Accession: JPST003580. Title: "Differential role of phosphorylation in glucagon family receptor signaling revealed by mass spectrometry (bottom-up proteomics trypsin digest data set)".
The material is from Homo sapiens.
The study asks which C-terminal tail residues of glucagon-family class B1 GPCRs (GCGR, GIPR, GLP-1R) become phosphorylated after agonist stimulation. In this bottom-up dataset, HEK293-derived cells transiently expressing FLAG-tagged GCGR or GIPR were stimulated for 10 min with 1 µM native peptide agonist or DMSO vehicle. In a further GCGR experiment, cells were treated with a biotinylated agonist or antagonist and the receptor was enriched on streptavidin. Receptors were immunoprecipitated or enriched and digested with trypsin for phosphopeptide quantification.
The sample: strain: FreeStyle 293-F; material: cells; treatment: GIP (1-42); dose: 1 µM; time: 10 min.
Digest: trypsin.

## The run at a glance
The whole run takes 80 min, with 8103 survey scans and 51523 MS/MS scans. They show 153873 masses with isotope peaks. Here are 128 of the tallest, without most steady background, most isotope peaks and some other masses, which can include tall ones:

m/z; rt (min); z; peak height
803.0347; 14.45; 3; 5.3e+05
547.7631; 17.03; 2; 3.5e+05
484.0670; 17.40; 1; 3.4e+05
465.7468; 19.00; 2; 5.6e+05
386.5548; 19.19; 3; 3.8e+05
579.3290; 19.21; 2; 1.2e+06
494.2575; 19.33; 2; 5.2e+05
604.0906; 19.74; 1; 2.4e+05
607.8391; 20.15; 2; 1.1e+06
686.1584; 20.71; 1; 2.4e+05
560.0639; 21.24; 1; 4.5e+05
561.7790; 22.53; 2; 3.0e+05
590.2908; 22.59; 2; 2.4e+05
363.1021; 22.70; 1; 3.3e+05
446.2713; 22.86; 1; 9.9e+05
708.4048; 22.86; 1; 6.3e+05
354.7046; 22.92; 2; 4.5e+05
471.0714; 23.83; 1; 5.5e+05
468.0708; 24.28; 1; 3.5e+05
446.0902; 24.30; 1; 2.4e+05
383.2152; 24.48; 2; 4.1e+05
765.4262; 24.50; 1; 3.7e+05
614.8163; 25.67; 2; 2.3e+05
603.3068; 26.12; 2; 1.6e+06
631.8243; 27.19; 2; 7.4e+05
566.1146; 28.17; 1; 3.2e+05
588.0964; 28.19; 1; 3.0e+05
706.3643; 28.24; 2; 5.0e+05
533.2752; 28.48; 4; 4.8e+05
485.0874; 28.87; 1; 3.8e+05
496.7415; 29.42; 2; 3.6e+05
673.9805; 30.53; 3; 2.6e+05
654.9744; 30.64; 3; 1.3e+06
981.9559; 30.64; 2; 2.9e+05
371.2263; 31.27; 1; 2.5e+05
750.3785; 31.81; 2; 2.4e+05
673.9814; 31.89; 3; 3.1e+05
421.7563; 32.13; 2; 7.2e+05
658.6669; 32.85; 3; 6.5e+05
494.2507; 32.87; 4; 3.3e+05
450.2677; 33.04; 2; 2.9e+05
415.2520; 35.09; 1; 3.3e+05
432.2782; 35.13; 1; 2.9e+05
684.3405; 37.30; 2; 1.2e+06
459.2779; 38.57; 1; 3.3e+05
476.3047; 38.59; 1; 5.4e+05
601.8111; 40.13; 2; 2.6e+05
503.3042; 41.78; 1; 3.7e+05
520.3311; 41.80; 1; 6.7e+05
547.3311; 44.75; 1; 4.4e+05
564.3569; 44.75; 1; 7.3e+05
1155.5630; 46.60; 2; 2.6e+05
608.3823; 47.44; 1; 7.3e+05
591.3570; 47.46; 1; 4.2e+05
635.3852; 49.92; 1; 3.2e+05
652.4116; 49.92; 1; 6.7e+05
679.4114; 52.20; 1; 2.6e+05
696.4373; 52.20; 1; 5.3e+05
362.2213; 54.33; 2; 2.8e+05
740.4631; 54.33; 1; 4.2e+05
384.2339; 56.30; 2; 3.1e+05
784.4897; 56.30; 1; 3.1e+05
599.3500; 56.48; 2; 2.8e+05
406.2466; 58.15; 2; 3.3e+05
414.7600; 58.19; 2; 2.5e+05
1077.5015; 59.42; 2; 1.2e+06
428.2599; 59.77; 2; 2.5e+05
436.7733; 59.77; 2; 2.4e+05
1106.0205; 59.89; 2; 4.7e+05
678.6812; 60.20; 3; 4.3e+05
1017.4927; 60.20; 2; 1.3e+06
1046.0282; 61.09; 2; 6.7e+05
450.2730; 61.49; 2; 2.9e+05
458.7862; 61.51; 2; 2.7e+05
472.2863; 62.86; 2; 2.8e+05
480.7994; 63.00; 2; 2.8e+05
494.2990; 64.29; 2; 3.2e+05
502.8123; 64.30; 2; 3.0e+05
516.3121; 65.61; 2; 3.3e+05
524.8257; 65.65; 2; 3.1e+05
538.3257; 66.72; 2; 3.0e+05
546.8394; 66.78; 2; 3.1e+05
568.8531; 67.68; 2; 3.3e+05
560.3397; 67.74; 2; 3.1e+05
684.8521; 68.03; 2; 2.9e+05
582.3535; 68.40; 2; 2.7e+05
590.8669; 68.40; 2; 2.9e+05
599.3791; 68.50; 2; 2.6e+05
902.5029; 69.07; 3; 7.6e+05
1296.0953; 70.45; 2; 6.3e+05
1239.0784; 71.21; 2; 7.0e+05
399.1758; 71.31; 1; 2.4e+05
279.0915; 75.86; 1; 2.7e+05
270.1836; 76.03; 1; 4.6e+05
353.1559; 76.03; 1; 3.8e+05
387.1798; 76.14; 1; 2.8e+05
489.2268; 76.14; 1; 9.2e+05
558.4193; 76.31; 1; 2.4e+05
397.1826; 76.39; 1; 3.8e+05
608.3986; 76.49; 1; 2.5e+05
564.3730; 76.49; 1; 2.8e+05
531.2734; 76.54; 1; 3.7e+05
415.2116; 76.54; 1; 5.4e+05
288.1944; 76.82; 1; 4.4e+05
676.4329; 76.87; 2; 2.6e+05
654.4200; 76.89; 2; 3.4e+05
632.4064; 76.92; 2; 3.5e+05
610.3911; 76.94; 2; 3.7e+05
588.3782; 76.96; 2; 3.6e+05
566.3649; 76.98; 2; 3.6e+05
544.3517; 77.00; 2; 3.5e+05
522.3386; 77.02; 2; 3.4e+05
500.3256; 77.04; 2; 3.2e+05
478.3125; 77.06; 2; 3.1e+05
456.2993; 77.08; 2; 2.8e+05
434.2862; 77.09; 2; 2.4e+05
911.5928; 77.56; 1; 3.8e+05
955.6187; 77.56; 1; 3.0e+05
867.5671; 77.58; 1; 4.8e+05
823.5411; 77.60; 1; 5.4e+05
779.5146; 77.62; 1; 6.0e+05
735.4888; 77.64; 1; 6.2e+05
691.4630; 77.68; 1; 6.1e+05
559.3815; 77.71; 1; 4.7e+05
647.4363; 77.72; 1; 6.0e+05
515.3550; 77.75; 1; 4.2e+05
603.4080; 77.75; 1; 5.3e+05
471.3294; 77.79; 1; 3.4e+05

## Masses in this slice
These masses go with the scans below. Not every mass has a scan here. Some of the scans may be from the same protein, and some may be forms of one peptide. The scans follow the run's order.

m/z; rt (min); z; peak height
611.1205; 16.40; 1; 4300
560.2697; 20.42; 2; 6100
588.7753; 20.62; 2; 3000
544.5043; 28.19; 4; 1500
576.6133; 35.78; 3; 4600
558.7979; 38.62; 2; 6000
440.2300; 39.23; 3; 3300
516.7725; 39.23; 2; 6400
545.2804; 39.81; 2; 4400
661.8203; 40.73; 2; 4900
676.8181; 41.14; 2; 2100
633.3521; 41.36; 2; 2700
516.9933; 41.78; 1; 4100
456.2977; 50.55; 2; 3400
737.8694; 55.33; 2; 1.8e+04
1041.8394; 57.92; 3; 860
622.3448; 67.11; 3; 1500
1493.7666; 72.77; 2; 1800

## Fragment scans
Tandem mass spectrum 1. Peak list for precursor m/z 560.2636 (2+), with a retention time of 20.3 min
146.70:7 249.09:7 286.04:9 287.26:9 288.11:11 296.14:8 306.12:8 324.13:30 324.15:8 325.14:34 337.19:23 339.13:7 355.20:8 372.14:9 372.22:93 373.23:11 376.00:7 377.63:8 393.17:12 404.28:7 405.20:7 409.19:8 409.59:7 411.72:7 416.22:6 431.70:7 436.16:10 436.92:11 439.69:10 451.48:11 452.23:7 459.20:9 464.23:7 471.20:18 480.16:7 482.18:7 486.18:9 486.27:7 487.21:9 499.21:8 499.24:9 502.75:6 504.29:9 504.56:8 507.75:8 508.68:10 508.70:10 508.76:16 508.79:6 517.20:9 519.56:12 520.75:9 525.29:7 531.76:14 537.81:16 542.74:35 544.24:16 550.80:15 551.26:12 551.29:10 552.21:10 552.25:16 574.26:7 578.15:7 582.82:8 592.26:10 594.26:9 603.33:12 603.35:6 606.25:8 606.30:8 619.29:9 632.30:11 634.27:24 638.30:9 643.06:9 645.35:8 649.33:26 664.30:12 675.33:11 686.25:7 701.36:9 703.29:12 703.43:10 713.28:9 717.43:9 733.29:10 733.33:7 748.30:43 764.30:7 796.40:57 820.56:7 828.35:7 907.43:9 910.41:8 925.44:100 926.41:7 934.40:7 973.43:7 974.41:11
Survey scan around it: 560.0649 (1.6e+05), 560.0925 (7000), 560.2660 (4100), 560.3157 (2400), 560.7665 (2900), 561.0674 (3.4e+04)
Call: GHEFYNPQK (secure)
Source protein: mRNA export factor RAE1 (RAE1, P78406)
Assignments: 296.14 = a3, 306.12 = b3-H2O, 324.13 = b3, 355.20 = y3-NH3, 372.22 = y3, 471.20 = b4, 486.27 = y4, 487.21 = b8²⁺, 531.76 = y8²⁺, 551.26 = p-H2O²⁺, 632.30 = y5-NH3, 634.27 = b5, 649.33 = y5, 748.30 = b6, 796.40 = y6, 828.35 = b7-NH3, 907.43 = y7-H2O, 925.44 = y7, 973.43 = b8

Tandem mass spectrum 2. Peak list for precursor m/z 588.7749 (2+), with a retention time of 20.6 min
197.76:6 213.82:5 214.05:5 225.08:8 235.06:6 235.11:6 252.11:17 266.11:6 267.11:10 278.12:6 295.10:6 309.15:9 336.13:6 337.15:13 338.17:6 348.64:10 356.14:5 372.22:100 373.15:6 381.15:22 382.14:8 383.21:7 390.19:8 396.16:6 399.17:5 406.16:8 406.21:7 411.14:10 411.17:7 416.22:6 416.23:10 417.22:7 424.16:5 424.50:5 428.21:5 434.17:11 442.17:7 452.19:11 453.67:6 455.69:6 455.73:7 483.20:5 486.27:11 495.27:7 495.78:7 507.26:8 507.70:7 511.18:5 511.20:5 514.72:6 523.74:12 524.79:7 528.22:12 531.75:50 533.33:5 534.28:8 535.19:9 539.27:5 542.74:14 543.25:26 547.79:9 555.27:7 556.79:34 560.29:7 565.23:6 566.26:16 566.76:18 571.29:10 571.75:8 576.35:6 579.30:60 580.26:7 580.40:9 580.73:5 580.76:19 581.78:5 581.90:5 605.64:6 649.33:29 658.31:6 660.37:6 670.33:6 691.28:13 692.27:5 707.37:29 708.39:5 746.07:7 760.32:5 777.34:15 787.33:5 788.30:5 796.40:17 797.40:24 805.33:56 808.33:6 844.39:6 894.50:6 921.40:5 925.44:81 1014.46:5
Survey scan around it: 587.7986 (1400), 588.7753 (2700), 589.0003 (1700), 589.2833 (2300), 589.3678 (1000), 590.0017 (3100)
Compared with scan 1, the neutral mass is about 57.02 Da heavier. The peaks in common include scan 1's y3, y4, y5, y6, y7 and y8²⁺. Moved by the same mass: scan 1's b3 to 381.15, b4 to 528.22, b5 to 691.28, b6 to 805.33.
Call: (cam)-GHEFYNPQK (favoured); alternatively GH(cam)EFYNPQK (outside chance)
The site of the modification is ambiguous.
Source protein: mRNA export factor RAE1 (RAE1, P78406), if the peptide is right
Assignments (top candidate): 252.11 = b2, 372.22 = y3, 381.15 = b3, 390.19 = y6-NH3²⁺, 486.27 = y4, 528.22 = b4, 531.75 = y8²⁺, 580.26 = p-NH3²⁺, 649.33 = y5, 691.28 = b5, 777.34 = a6, 788.30 = b6-NH3, 796.40 = y6, 805.33 = b6, 925.44 = y7

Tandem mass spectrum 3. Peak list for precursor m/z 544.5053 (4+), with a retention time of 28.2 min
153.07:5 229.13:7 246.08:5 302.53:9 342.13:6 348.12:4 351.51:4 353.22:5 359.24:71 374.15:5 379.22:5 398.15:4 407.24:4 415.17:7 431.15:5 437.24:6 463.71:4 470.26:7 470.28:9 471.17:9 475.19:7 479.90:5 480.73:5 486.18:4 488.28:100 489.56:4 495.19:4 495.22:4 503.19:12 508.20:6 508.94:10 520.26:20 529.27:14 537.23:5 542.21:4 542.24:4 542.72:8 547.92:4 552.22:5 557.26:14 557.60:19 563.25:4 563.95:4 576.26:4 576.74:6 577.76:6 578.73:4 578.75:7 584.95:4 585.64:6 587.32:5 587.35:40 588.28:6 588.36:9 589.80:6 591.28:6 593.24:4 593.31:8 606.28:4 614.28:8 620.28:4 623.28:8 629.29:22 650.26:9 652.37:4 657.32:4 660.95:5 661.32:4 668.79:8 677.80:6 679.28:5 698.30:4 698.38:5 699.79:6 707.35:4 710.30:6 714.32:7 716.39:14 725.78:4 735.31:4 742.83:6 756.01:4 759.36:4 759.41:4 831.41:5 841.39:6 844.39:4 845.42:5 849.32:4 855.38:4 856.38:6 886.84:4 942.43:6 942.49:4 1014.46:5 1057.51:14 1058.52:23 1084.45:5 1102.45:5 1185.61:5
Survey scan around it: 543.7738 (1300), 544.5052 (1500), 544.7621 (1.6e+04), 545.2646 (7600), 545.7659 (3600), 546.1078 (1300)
Call: (cam)-ALDMSYDHKPEDEVELAR (favoured)
Source protein: Protein phosphatase 1G (PPM1G, O15355), if the peptide is right
Assignments: 229.13 = y2-NH3, 342.13 = int(PED), 359.24 = y3, 470.28 = y4-H2O, 471.17 = int(PEDE), 479.90 = y12³⁺, 480.73 = y8²⁺, 488.28 = y4, 520.26 = y9-H2O²⁺, 529.27 = y9²⁺, 563.25 = b14³⁺, 587.35 = y5, 593.31 = y10²⁺, 698.38 = y6-H2O, 716.39 = y6, 831.41 = y7, 844.39 = y14²⁺, 1057.51 = y9, 1185.61 = y10

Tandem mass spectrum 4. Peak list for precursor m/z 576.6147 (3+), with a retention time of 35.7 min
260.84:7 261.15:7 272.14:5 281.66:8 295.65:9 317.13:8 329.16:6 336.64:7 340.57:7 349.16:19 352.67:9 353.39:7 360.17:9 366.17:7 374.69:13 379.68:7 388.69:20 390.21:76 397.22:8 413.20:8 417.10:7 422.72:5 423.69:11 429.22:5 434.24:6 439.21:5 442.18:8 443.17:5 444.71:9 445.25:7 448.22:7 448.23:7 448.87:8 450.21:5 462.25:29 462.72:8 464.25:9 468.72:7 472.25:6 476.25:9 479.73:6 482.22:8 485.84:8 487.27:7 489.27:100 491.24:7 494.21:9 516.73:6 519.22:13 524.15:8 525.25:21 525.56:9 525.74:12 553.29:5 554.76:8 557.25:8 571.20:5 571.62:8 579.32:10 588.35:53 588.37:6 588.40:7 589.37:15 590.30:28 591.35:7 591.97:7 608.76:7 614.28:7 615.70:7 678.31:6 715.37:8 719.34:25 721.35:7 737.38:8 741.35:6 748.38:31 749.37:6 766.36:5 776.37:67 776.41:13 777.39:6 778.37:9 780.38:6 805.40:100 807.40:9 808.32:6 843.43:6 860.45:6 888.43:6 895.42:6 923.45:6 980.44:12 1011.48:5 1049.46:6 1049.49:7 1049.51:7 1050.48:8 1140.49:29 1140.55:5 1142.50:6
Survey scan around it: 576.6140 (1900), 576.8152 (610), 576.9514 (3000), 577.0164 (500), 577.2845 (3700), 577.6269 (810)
Call: (cam)-PGHLQEGFGC(cam)VVTNR (uncertain); alternatively PGH(cam)LQEGFGC(cam)VVTNR (outside chance)
The site of the modification is ambiguous.
Source protein: SERPINE1 mRNA-binding protein 1 (SERBP1, Q8NC51), if the peptide is right
Assignments (top candidate): 272.14 = y2-NH3, 295.65 = b5²⁺, 317.13 = int(GC(cam)V), 349.16 = b3, 360.17 = b6²⁺, 366.17 = y6-NH3²⁺, 374.69 = y6²⁺, 379.68 = b7-H2O²⁺, 388.69 = b7²⁺, 390.21 = y3, 462.25 = b4, 472.25 = y4-NH3, 482.22 = b9-NH3²⁺, 489.27 = y4, 588.35 = y5, 590.30 = b5, 719.34 = b6, 748.38 = y6, 776.37 = b7, 778.37 = y14-H2O²⁺, 805.40 = y7, 923.45 = b8, 980.44 = b9, 1140.49 = b10

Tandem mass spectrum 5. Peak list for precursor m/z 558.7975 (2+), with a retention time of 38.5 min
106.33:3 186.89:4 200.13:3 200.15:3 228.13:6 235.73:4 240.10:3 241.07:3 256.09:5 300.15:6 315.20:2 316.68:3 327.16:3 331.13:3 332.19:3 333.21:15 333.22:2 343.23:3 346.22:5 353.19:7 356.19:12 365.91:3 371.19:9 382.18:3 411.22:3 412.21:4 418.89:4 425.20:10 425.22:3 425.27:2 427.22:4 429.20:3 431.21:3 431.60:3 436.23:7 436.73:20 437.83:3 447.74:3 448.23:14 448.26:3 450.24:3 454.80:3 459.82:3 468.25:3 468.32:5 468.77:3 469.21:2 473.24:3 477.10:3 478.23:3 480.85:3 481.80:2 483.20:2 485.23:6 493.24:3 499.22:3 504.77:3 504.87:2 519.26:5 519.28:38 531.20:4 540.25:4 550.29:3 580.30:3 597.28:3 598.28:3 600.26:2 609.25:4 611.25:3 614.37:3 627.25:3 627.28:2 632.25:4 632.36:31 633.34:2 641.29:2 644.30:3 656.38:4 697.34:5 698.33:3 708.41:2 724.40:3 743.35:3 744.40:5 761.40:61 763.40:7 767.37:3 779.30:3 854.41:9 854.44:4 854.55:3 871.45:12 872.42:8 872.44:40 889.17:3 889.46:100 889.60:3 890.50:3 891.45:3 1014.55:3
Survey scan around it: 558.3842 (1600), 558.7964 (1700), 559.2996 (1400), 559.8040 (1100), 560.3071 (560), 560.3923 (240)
Call: (cam)-GIQEIADSVK (favoured)
Source protein: Pyruvate dehydrogenase protein X component, mitochondrial (PDHX, O00330), if the peptide is right
Assignments: 228.13 = b2, 315.20 = y3-H2O, 316.68 = y6²⁺, 333.21 = y3, 356.19 = b3, 371.19 = int(IQE), 429.20 = int(EIAD), 431.21 = y4-NH3, 436.23 = y8-H2O²⁺, 436.73 = y8-NH3²⁺, 448.23 = y4, 485.23 = b4, 519.28 = y5, 550.29 = p-NH3²⁺, 632.36 = y6, 761.40 = y7, 871.45 = y8-H2O, 872.44 = y8-NH3, 889.46 = y8

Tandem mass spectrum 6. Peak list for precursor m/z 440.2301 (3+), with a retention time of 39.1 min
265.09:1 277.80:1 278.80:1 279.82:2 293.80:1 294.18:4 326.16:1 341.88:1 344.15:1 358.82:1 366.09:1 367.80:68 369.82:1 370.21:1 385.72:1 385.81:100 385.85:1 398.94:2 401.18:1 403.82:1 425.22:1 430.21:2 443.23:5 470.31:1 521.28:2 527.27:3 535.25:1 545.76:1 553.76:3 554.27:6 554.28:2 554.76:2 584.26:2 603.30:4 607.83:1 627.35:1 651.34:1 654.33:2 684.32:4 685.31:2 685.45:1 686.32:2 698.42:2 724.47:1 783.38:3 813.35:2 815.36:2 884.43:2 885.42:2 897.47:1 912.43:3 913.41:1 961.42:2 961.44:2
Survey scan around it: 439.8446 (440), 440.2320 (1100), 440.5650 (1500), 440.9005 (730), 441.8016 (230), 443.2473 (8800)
Call: IEVGNLDGSMRK (probable)
Source protein: Low-density lipoprotein receptor-related protein 4 (LRP4, O75096)
Assignments: 521.28 = y4, 603.30 = y11²⁺, 885.42 = b9

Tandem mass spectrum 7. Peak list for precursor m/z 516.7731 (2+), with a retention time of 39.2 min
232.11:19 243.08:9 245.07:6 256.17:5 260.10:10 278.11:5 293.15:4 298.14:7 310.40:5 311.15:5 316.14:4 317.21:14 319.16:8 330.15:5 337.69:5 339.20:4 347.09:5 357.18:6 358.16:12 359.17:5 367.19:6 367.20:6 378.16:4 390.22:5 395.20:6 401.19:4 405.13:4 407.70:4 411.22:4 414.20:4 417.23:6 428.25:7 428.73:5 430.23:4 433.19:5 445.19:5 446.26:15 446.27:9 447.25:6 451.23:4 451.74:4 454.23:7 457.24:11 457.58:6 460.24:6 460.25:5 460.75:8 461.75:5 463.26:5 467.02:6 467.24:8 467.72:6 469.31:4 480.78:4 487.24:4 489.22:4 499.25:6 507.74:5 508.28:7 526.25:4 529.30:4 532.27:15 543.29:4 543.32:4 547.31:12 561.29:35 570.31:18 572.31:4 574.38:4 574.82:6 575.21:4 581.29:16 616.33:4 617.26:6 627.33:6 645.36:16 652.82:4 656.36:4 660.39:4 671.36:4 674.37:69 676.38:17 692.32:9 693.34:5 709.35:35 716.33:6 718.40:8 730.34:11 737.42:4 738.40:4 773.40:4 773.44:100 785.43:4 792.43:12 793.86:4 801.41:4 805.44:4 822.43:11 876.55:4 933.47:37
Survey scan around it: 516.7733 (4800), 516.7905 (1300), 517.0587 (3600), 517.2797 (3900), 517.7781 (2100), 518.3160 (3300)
Call: VC(cam)VIDEIGK (secure)
Source protein: Cancer-related nucleoside-triphosphatase (NTPCR, Q9BSD7)
Assignments: 232.11 = a2, 260.10 = b2, 317.21 = y3, 337.69 = y6²⁺, 358.16 = int(IDE), 359.17 = b3, 428.25 = y4-H2O, 446.26 = y4, 467.24 = y8²⁺, 543.29 = y5-H2O, 561.29 = y5, 656.36 = y6-H2O, 674.37 = y6, 716.33 = b6, 773.44 = y7, 933.47 = y8

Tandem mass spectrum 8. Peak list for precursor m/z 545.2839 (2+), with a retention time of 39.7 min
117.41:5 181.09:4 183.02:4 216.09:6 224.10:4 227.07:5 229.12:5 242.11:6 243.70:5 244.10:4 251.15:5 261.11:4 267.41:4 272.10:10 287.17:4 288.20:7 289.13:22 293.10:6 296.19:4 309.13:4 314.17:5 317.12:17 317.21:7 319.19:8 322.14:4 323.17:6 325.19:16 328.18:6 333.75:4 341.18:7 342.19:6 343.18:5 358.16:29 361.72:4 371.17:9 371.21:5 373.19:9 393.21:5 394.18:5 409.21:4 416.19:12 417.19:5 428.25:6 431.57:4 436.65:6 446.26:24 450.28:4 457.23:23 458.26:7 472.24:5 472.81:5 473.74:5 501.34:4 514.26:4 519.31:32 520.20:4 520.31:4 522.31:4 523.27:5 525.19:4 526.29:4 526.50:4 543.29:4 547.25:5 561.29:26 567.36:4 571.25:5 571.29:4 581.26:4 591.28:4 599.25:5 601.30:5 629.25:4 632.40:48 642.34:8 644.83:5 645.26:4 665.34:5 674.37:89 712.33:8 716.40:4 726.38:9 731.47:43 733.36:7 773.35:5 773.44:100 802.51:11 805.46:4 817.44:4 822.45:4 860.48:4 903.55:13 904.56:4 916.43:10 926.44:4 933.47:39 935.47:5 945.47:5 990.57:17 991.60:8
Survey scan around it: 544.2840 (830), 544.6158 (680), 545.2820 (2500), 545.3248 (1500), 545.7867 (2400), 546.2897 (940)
Against scan 7, this peptide measures about 57.02 Da heavier. The peaks in common include scan 7's y4, y5, y6, y7 and y8. Moved by the same mass: scan 7's b2 to 317.12, b3 to 416.19, b6 to 773.35.
Call: (cam)-VC(cam)VIDEIGK (probable)
Source protein: Cancer-related nucleoside-triphosphatase (NTPCR, Q9BSD7)
Assignments: 289.13 = a2, 317.12 = b2, 328.18 = int(VID), 358.16 = int(IDE), 416.19 = b3, 428.25 = y4-H2O, 446.26 = y4, 457.23 = int(VIDE), 561.29 = y5, 674.37 = y6, 773.35 = b6, 773.44 = y7, 933.47 = y8

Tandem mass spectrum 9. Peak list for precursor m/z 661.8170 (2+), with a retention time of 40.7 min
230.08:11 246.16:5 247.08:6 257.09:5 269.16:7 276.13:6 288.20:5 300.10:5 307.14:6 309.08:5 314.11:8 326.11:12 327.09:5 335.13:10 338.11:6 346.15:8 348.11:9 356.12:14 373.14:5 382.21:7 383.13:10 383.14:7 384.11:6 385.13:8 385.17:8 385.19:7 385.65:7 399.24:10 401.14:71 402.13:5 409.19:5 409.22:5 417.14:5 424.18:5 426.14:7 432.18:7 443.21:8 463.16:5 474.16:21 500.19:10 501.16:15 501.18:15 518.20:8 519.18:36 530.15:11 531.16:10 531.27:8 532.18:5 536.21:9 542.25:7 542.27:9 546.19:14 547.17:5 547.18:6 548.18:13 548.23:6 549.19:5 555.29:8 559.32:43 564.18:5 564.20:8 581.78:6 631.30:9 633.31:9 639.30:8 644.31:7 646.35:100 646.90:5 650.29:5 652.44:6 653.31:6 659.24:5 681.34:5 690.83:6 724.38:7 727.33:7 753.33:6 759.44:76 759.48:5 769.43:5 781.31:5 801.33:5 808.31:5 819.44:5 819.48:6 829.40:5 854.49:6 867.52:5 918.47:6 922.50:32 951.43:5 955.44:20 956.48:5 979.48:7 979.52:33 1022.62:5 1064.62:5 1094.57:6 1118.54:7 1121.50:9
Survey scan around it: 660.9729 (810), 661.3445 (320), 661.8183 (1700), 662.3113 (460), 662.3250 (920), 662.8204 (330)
Call: (cam)-DGNGYISAAELR (uncertain); alternatively D(cam)GNGYISAAELR (outside chance)
The site of the modification is ambiguous.
Source protein: Calmodulin-1 (CALM1, P0DP23), if the peptide is right
Assignments (top candidate): 230.08 = b2, 288.20 = y2, 326.11 = b3-H2O, 335.13 = int(NGY), 383.13 = b4-H2O, 384.11 = b4-NH3, 399.24 = y3-H2O, 401.14 = b4, 536.21 = a5, 546.19 = b5-H2O, 547.18 = b5-NH3, 559.32 = y5, 564.20 = b5, 646.35 = y6, 653.31 = p-NH3²⁺, 759.44 = y7, 922.50 = y8, 979.52 = y9

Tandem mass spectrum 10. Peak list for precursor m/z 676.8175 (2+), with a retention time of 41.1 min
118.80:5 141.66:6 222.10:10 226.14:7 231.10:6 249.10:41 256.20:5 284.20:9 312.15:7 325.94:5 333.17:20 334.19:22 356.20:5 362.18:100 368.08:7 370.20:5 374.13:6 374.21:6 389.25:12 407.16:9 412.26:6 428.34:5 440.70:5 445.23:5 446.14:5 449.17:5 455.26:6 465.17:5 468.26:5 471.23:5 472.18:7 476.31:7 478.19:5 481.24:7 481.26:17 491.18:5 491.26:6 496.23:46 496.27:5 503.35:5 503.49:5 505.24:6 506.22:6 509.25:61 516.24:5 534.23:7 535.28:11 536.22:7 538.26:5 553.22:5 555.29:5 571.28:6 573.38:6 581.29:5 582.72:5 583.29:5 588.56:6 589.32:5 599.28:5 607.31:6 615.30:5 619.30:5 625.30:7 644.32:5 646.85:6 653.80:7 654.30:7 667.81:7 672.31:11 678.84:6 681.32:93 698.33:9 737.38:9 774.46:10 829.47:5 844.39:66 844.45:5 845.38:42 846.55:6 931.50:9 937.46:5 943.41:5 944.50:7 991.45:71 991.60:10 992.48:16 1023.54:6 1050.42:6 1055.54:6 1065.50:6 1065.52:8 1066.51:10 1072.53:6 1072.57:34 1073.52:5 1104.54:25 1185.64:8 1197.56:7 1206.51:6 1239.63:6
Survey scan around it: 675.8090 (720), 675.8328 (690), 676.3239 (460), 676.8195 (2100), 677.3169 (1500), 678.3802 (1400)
Call: (pyro)-QHLFYGQYEGK (secure)
Source protein: Importin-9 (IPO9, Q96P70)
Assignments: 249.10 = b2, 333.17 = y3, 334.19 = a3, 362.18 = b3, 478.19 = int(GQYE), 481.24 = int(LFYG), 481.26 = a4, 496.23 = y4, 509.25 = b4, 644.32 = a5, 654.30 = b5-H2O, 667.81 = p-H2O²⁺, 672.31 = b5, 681.32 = y6, 844.39 = y7, 991.45 = y8, 1104.54 = y9, 1206.51 = b10

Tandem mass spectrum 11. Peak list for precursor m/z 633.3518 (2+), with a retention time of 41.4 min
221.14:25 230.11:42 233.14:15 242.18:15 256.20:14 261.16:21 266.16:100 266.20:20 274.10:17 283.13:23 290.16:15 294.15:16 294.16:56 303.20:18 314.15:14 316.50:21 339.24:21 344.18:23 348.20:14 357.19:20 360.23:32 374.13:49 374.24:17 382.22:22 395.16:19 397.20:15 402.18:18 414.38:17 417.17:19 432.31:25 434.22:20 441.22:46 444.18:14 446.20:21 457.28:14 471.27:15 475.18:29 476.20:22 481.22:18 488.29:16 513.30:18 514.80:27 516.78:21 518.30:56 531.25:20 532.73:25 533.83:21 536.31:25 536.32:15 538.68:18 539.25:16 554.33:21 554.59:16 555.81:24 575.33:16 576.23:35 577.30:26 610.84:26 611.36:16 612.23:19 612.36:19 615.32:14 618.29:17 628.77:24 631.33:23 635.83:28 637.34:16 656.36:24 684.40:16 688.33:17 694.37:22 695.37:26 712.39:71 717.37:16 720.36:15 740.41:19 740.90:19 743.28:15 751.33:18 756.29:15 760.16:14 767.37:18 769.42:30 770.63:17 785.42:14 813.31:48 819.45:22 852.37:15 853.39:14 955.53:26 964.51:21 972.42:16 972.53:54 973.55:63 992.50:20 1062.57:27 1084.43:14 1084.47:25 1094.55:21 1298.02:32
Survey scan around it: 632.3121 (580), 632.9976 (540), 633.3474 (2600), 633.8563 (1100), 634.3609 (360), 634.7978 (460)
Call: (cam)-HVFLTGPPGVGK (favoured); alternatively H(cam)VFLTGPPGVGK (outside chance)
The site of the modification is ambiguous.
Source protein: Cancer-related nucleoside-triphosphatase (NTPCR, Q9BSD7)
Assignments (top candidate): 266.16 = a2, 294.15 = b2, 303.20 = y3, 360.23 = y4, 441.22 = b3, 457.28 = y5, 536.31 = y11²⁺, 554.33 = y6, 611.36 = y7, 637.34 = b5-H2O, 694.37 = b6-H2O, 695.37 = y8-NH3, 712.39 = y8, 955.53 = y10-NH3, 972.53 = y10, 1062.57 = b10

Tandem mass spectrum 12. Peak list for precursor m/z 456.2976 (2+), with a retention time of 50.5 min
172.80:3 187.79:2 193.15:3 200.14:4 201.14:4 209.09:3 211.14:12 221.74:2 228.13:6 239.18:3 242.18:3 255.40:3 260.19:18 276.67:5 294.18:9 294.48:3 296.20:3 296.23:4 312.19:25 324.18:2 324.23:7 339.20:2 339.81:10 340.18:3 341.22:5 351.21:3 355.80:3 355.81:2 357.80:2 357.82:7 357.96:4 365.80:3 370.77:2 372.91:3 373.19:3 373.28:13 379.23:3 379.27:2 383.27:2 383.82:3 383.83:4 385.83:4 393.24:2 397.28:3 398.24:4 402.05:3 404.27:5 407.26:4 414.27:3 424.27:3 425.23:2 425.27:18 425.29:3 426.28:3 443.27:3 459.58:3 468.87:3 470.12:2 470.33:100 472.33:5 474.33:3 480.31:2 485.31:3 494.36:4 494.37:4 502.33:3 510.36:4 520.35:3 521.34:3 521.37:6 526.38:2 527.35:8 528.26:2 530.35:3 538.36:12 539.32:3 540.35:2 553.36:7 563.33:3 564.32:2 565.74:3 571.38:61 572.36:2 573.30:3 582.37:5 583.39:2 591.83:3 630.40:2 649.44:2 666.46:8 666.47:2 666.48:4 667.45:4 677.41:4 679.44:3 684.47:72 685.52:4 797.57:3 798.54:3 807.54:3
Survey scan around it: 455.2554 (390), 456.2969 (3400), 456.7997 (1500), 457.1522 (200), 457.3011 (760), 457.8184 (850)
Call: (cam)-GLLTPIIK (favoured)
Source protein: Pyruvate dehydrogenase protein X component, mitochondrial (PDHX, O00330), if the peptide is right
Assignments: 200.14 = a2, 228.13 = b2, 260.19 = y2, 294.18 = int(LTP-H2O), 312.19 = int(LTP), 324.23 = int(PII), 341.22 = b3, 373.28 = y3, 425.27 = int(LLTP), 470.33 = y4, 539.32 = b5, 553.36 = y5-H2O, 571.38 = y5, 666.46 = y6-H2O, 684.47 = y6

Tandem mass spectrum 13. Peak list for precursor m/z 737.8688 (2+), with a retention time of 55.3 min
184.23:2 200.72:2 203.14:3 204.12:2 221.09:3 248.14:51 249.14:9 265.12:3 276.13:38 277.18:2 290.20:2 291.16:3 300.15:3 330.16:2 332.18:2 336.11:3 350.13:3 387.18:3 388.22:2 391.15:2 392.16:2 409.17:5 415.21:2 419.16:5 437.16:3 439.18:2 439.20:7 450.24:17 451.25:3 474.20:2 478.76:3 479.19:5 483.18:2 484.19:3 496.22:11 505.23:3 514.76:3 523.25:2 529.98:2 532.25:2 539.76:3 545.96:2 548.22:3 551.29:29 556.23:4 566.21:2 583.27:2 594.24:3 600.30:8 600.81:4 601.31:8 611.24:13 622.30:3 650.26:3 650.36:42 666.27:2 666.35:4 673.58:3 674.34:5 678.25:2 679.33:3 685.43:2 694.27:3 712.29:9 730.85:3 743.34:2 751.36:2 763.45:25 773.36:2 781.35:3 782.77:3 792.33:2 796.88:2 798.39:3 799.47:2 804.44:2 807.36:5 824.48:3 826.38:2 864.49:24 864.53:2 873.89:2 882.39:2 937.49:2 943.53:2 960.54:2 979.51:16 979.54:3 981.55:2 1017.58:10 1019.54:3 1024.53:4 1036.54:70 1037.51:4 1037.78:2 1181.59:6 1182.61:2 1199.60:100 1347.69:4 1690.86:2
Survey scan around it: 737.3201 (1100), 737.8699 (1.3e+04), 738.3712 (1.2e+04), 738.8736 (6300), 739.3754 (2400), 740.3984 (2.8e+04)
Call: (cam)-AFYGDTLVTGFAR (favoured)
Source protein: Methylcrotonoyl-CoA carboxylase beta chain, mitochondrial (MCCC2, Q9HCC0), if the peptide is right
Assignments: 221.09 = int(YG), 248.14 = a2, 276.13 = b2, 437.16 = int(YGDT), 439.20 = b3, 450.24 = y4, 496.22 = b4, 551.29 = y5, 600.30 = y11²⁺, 611.24 = b5, 650.36 = y6, 712.29 = b6, 763.45 = y7, 807.36 = b7-H2O, 864.49 = y8, 979.51 = y9, 1036.54 = y10, 1181.59 = y11-H2O, 1199.60 = y11

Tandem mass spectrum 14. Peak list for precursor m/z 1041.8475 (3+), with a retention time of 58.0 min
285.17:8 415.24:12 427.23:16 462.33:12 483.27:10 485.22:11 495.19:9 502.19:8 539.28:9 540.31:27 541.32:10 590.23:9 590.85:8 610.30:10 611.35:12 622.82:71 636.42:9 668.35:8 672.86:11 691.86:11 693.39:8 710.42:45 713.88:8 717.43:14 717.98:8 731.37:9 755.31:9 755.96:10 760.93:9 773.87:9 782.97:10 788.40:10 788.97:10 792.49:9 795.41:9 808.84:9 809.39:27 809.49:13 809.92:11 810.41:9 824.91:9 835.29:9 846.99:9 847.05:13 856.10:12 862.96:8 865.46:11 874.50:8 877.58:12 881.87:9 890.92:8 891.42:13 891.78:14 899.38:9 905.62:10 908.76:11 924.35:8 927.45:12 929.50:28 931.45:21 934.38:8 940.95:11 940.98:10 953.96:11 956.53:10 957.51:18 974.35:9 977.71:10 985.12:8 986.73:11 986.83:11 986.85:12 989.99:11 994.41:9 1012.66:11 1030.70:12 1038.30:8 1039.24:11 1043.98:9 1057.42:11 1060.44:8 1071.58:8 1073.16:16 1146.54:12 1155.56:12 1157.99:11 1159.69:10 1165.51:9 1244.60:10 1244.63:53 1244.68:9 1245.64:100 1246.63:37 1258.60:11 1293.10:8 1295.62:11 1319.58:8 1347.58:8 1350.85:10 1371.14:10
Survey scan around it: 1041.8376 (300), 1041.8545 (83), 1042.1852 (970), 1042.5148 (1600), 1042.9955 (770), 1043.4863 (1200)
Call: NIAQIAVVM(ox)GSC(cam)TAGGAYVPAM(ox)ADENIIVR (probable)
Source protein: Methylcrotonoyl-CoA carboxylase beta chain, mitochondrial (MCCC2, Q9HCC0)
Assignments: 427.23 = b4, 540.31 = b5, 611.35 = b6, 622.82 = y11²⁺, 693.39 = b7-NH3, 710.42 = b7, 809.39 = y15-NH3²⁺, 809.49 = b8, 929.50 = y8, 956.53 = b9, 1244.63 = y11

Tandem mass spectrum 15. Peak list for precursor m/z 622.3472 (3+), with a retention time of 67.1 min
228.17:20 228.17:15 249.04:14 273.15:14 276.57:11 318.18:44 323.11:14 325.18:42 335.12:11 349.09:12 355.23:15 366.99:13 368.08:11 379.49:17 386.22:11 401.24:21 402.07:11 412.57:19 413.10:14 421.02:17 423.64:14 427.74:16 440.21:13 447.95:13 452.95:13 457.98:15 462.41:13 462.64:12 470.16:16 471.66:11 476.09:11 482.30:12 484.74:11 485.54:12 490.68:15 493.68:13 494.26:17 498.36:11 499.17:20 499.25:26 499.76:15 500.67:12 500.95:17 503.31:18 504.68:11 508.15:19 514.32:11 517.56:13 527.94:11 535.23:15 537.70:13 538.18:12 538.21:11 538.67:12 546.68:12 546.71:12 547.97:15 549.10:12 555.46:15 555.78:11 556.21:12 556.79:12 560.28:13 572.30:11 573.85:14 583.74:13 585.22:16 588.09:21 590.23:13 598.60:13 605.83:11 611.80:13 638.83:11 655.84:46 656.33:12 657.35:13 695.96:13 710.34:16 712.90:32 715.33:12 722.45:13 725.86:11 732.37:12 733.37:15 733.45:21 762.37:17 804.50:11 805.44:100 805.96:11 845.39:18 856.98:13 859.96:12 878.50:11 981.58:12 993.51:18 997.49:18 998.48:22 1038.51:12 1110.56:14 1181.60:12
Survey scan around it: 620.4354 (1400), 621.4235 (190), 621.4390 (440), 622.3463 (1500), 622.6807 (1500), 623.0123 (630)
Call: (cam)-VVSVLTVLHQDWLNGK (favoured)
Source protein: Immunoglobulin heavy constant gamma 4 (IGHG4, P01861) (or a close relative), if the peptide is right
Assignments: 228.17 = a2, 318.18 = y3, 325.18 = b3-H2O, 499.25 = y8²⁺, 503.31 = b9²⁺, 555.78 = y9²⁺, 655.84 = y11²⁺, 715.33 = y6-NH3, 732.37 = y6, 805.44 = y14²⁺, 859.96 = b15²⁺, 997.49 = y8, 1110.56 = y9

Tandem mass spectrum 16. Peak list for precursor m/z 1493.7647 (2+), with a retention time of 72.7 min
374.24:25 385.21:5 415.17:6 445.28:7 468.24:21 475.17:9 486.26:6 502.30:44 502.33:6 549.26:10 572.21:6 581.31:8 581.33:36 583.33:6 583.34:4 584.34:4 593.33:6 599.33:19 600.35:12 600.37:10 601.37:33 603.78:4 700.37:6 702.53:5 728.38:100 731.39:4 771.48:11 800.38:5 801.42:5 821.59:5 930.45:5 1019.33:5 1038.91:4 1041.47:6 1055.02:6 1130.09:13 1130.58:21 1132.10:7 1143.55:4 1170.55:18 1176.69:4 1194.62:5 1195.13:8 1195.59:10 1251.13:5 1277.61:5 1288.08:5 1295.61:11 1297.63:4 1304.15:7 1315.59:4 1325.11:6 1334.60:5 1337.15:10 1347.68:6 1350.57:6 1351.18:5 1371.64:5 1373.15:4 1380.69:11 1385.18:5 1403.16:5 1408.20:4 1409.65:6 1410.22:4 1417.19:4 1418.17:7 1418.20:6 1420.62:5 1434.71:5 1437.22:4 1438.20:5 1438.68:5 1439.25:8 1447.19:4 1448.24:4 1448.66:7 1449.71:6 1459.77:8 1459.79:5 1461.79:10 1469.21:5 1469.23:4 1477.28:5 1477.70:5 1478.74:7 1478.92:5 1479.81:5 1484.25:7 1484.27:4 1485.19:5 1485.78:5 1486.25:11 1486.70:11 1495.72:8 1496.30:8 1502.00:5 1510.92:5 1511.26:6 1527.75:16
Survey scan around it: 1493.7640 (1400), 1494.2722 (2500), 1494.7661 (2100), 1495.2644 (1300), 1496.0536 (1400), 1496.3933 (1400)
Call: (cam)-LDVTIEPSEEPLFPADELYGIVGANLK (favoured)
Source protein: Methylcrotonoyl-CoA carboxylase beta chain, mitochondrial (MCCC2, Q9HCC0), if the peptide is right
Assignments: 374.24 = y3, 385.21 = b3, 445.28 = y4, 468.24 = b4-H2O, 486.26 = b4, 502.30 = y5, 581.33 = b5-H2O, 584.34 = y6-NH3, 599.33 = b5, 601.37 = y6, 728.38 = b6, 771.48 = y8, 1130.09 = y21²⁺, 1130.58 = y21²⁺+i, 1170.55 = b10, 1194.62 = y22²⁺, 1195.13 = y22²⁺+i, 1251.13 = y23²⁺, 1351.18 = y25²⁺, 1380.69 = b12, 1459.79 = y14, 1527.75 = b13

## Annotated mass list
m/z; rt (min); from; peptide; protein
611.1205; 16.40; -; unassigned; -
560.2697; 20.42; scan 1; GHEFYNPQK; RAE1
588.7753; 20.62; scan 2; (cam)-GHEFYNPQK (uncertain); RAE1, if the peptide is right
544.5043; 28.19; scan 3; (cam)-ALDMSYDHKPEDEVELAR (uncertain); PPM1G, if the peptide is right
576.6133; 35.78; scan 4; (cam)-PGHLQEGFGC(cam)VVTNR (only a guess); SERBP1, if the peptide is right
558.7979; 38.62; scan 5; (cam)-GIQEIADSVK (uncertain); PDHX, if the peptide is right
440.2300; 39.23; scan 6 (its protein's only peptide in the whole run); IEVGNLDGSMRK; LRP4 (rests on one peptide)
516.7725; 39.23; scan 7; VC(cam)VIDEIGK; NTPCR
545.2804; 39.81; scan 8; (cam)-VC(cam)VIDEIGK; NTPCR
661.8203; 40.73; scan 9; (cam)-DGNGYISAAELR (only a guess); CALM1, if the peptide is right
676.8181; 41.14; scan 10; (pyro)-QHLFYGQYEGK; IPO9
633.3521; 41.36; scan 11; (cam)-HVFLTGPPGVGK (site uncertain); NTPCR
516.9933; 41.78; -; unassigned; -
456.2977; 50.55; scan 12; (cam)-GLLTPIIK (uncertain); PDHX, if the peptide is right
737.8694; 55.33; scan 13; (cam)-AFYGDTLVTGFAR (uncertain); MCCC2, if the peptide is right
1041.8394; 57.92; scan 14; NIAQIAVVM(ox)GSC(cam)TAGGAYVPAM(ox)ADENIIVR; MCCC2
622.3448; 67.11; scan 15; (cam)-VVSVLTVLHQDWLNGK (uncertain); IGHG4 (or a close relative), if the peptide is right
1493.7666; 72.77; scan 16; (cam)-LDVTIEPSEEPLFPADELYGIVGANLK (uncertain); MCCC2, if the peptide is right

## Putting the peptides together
- Scans 7, 8 and 11: 2 peptides of Cancer-related nucleoside-triphosphatase (NTPCR, Q9BSD7). These scans cover residues 4-15 and 109-117 of its 190 residues.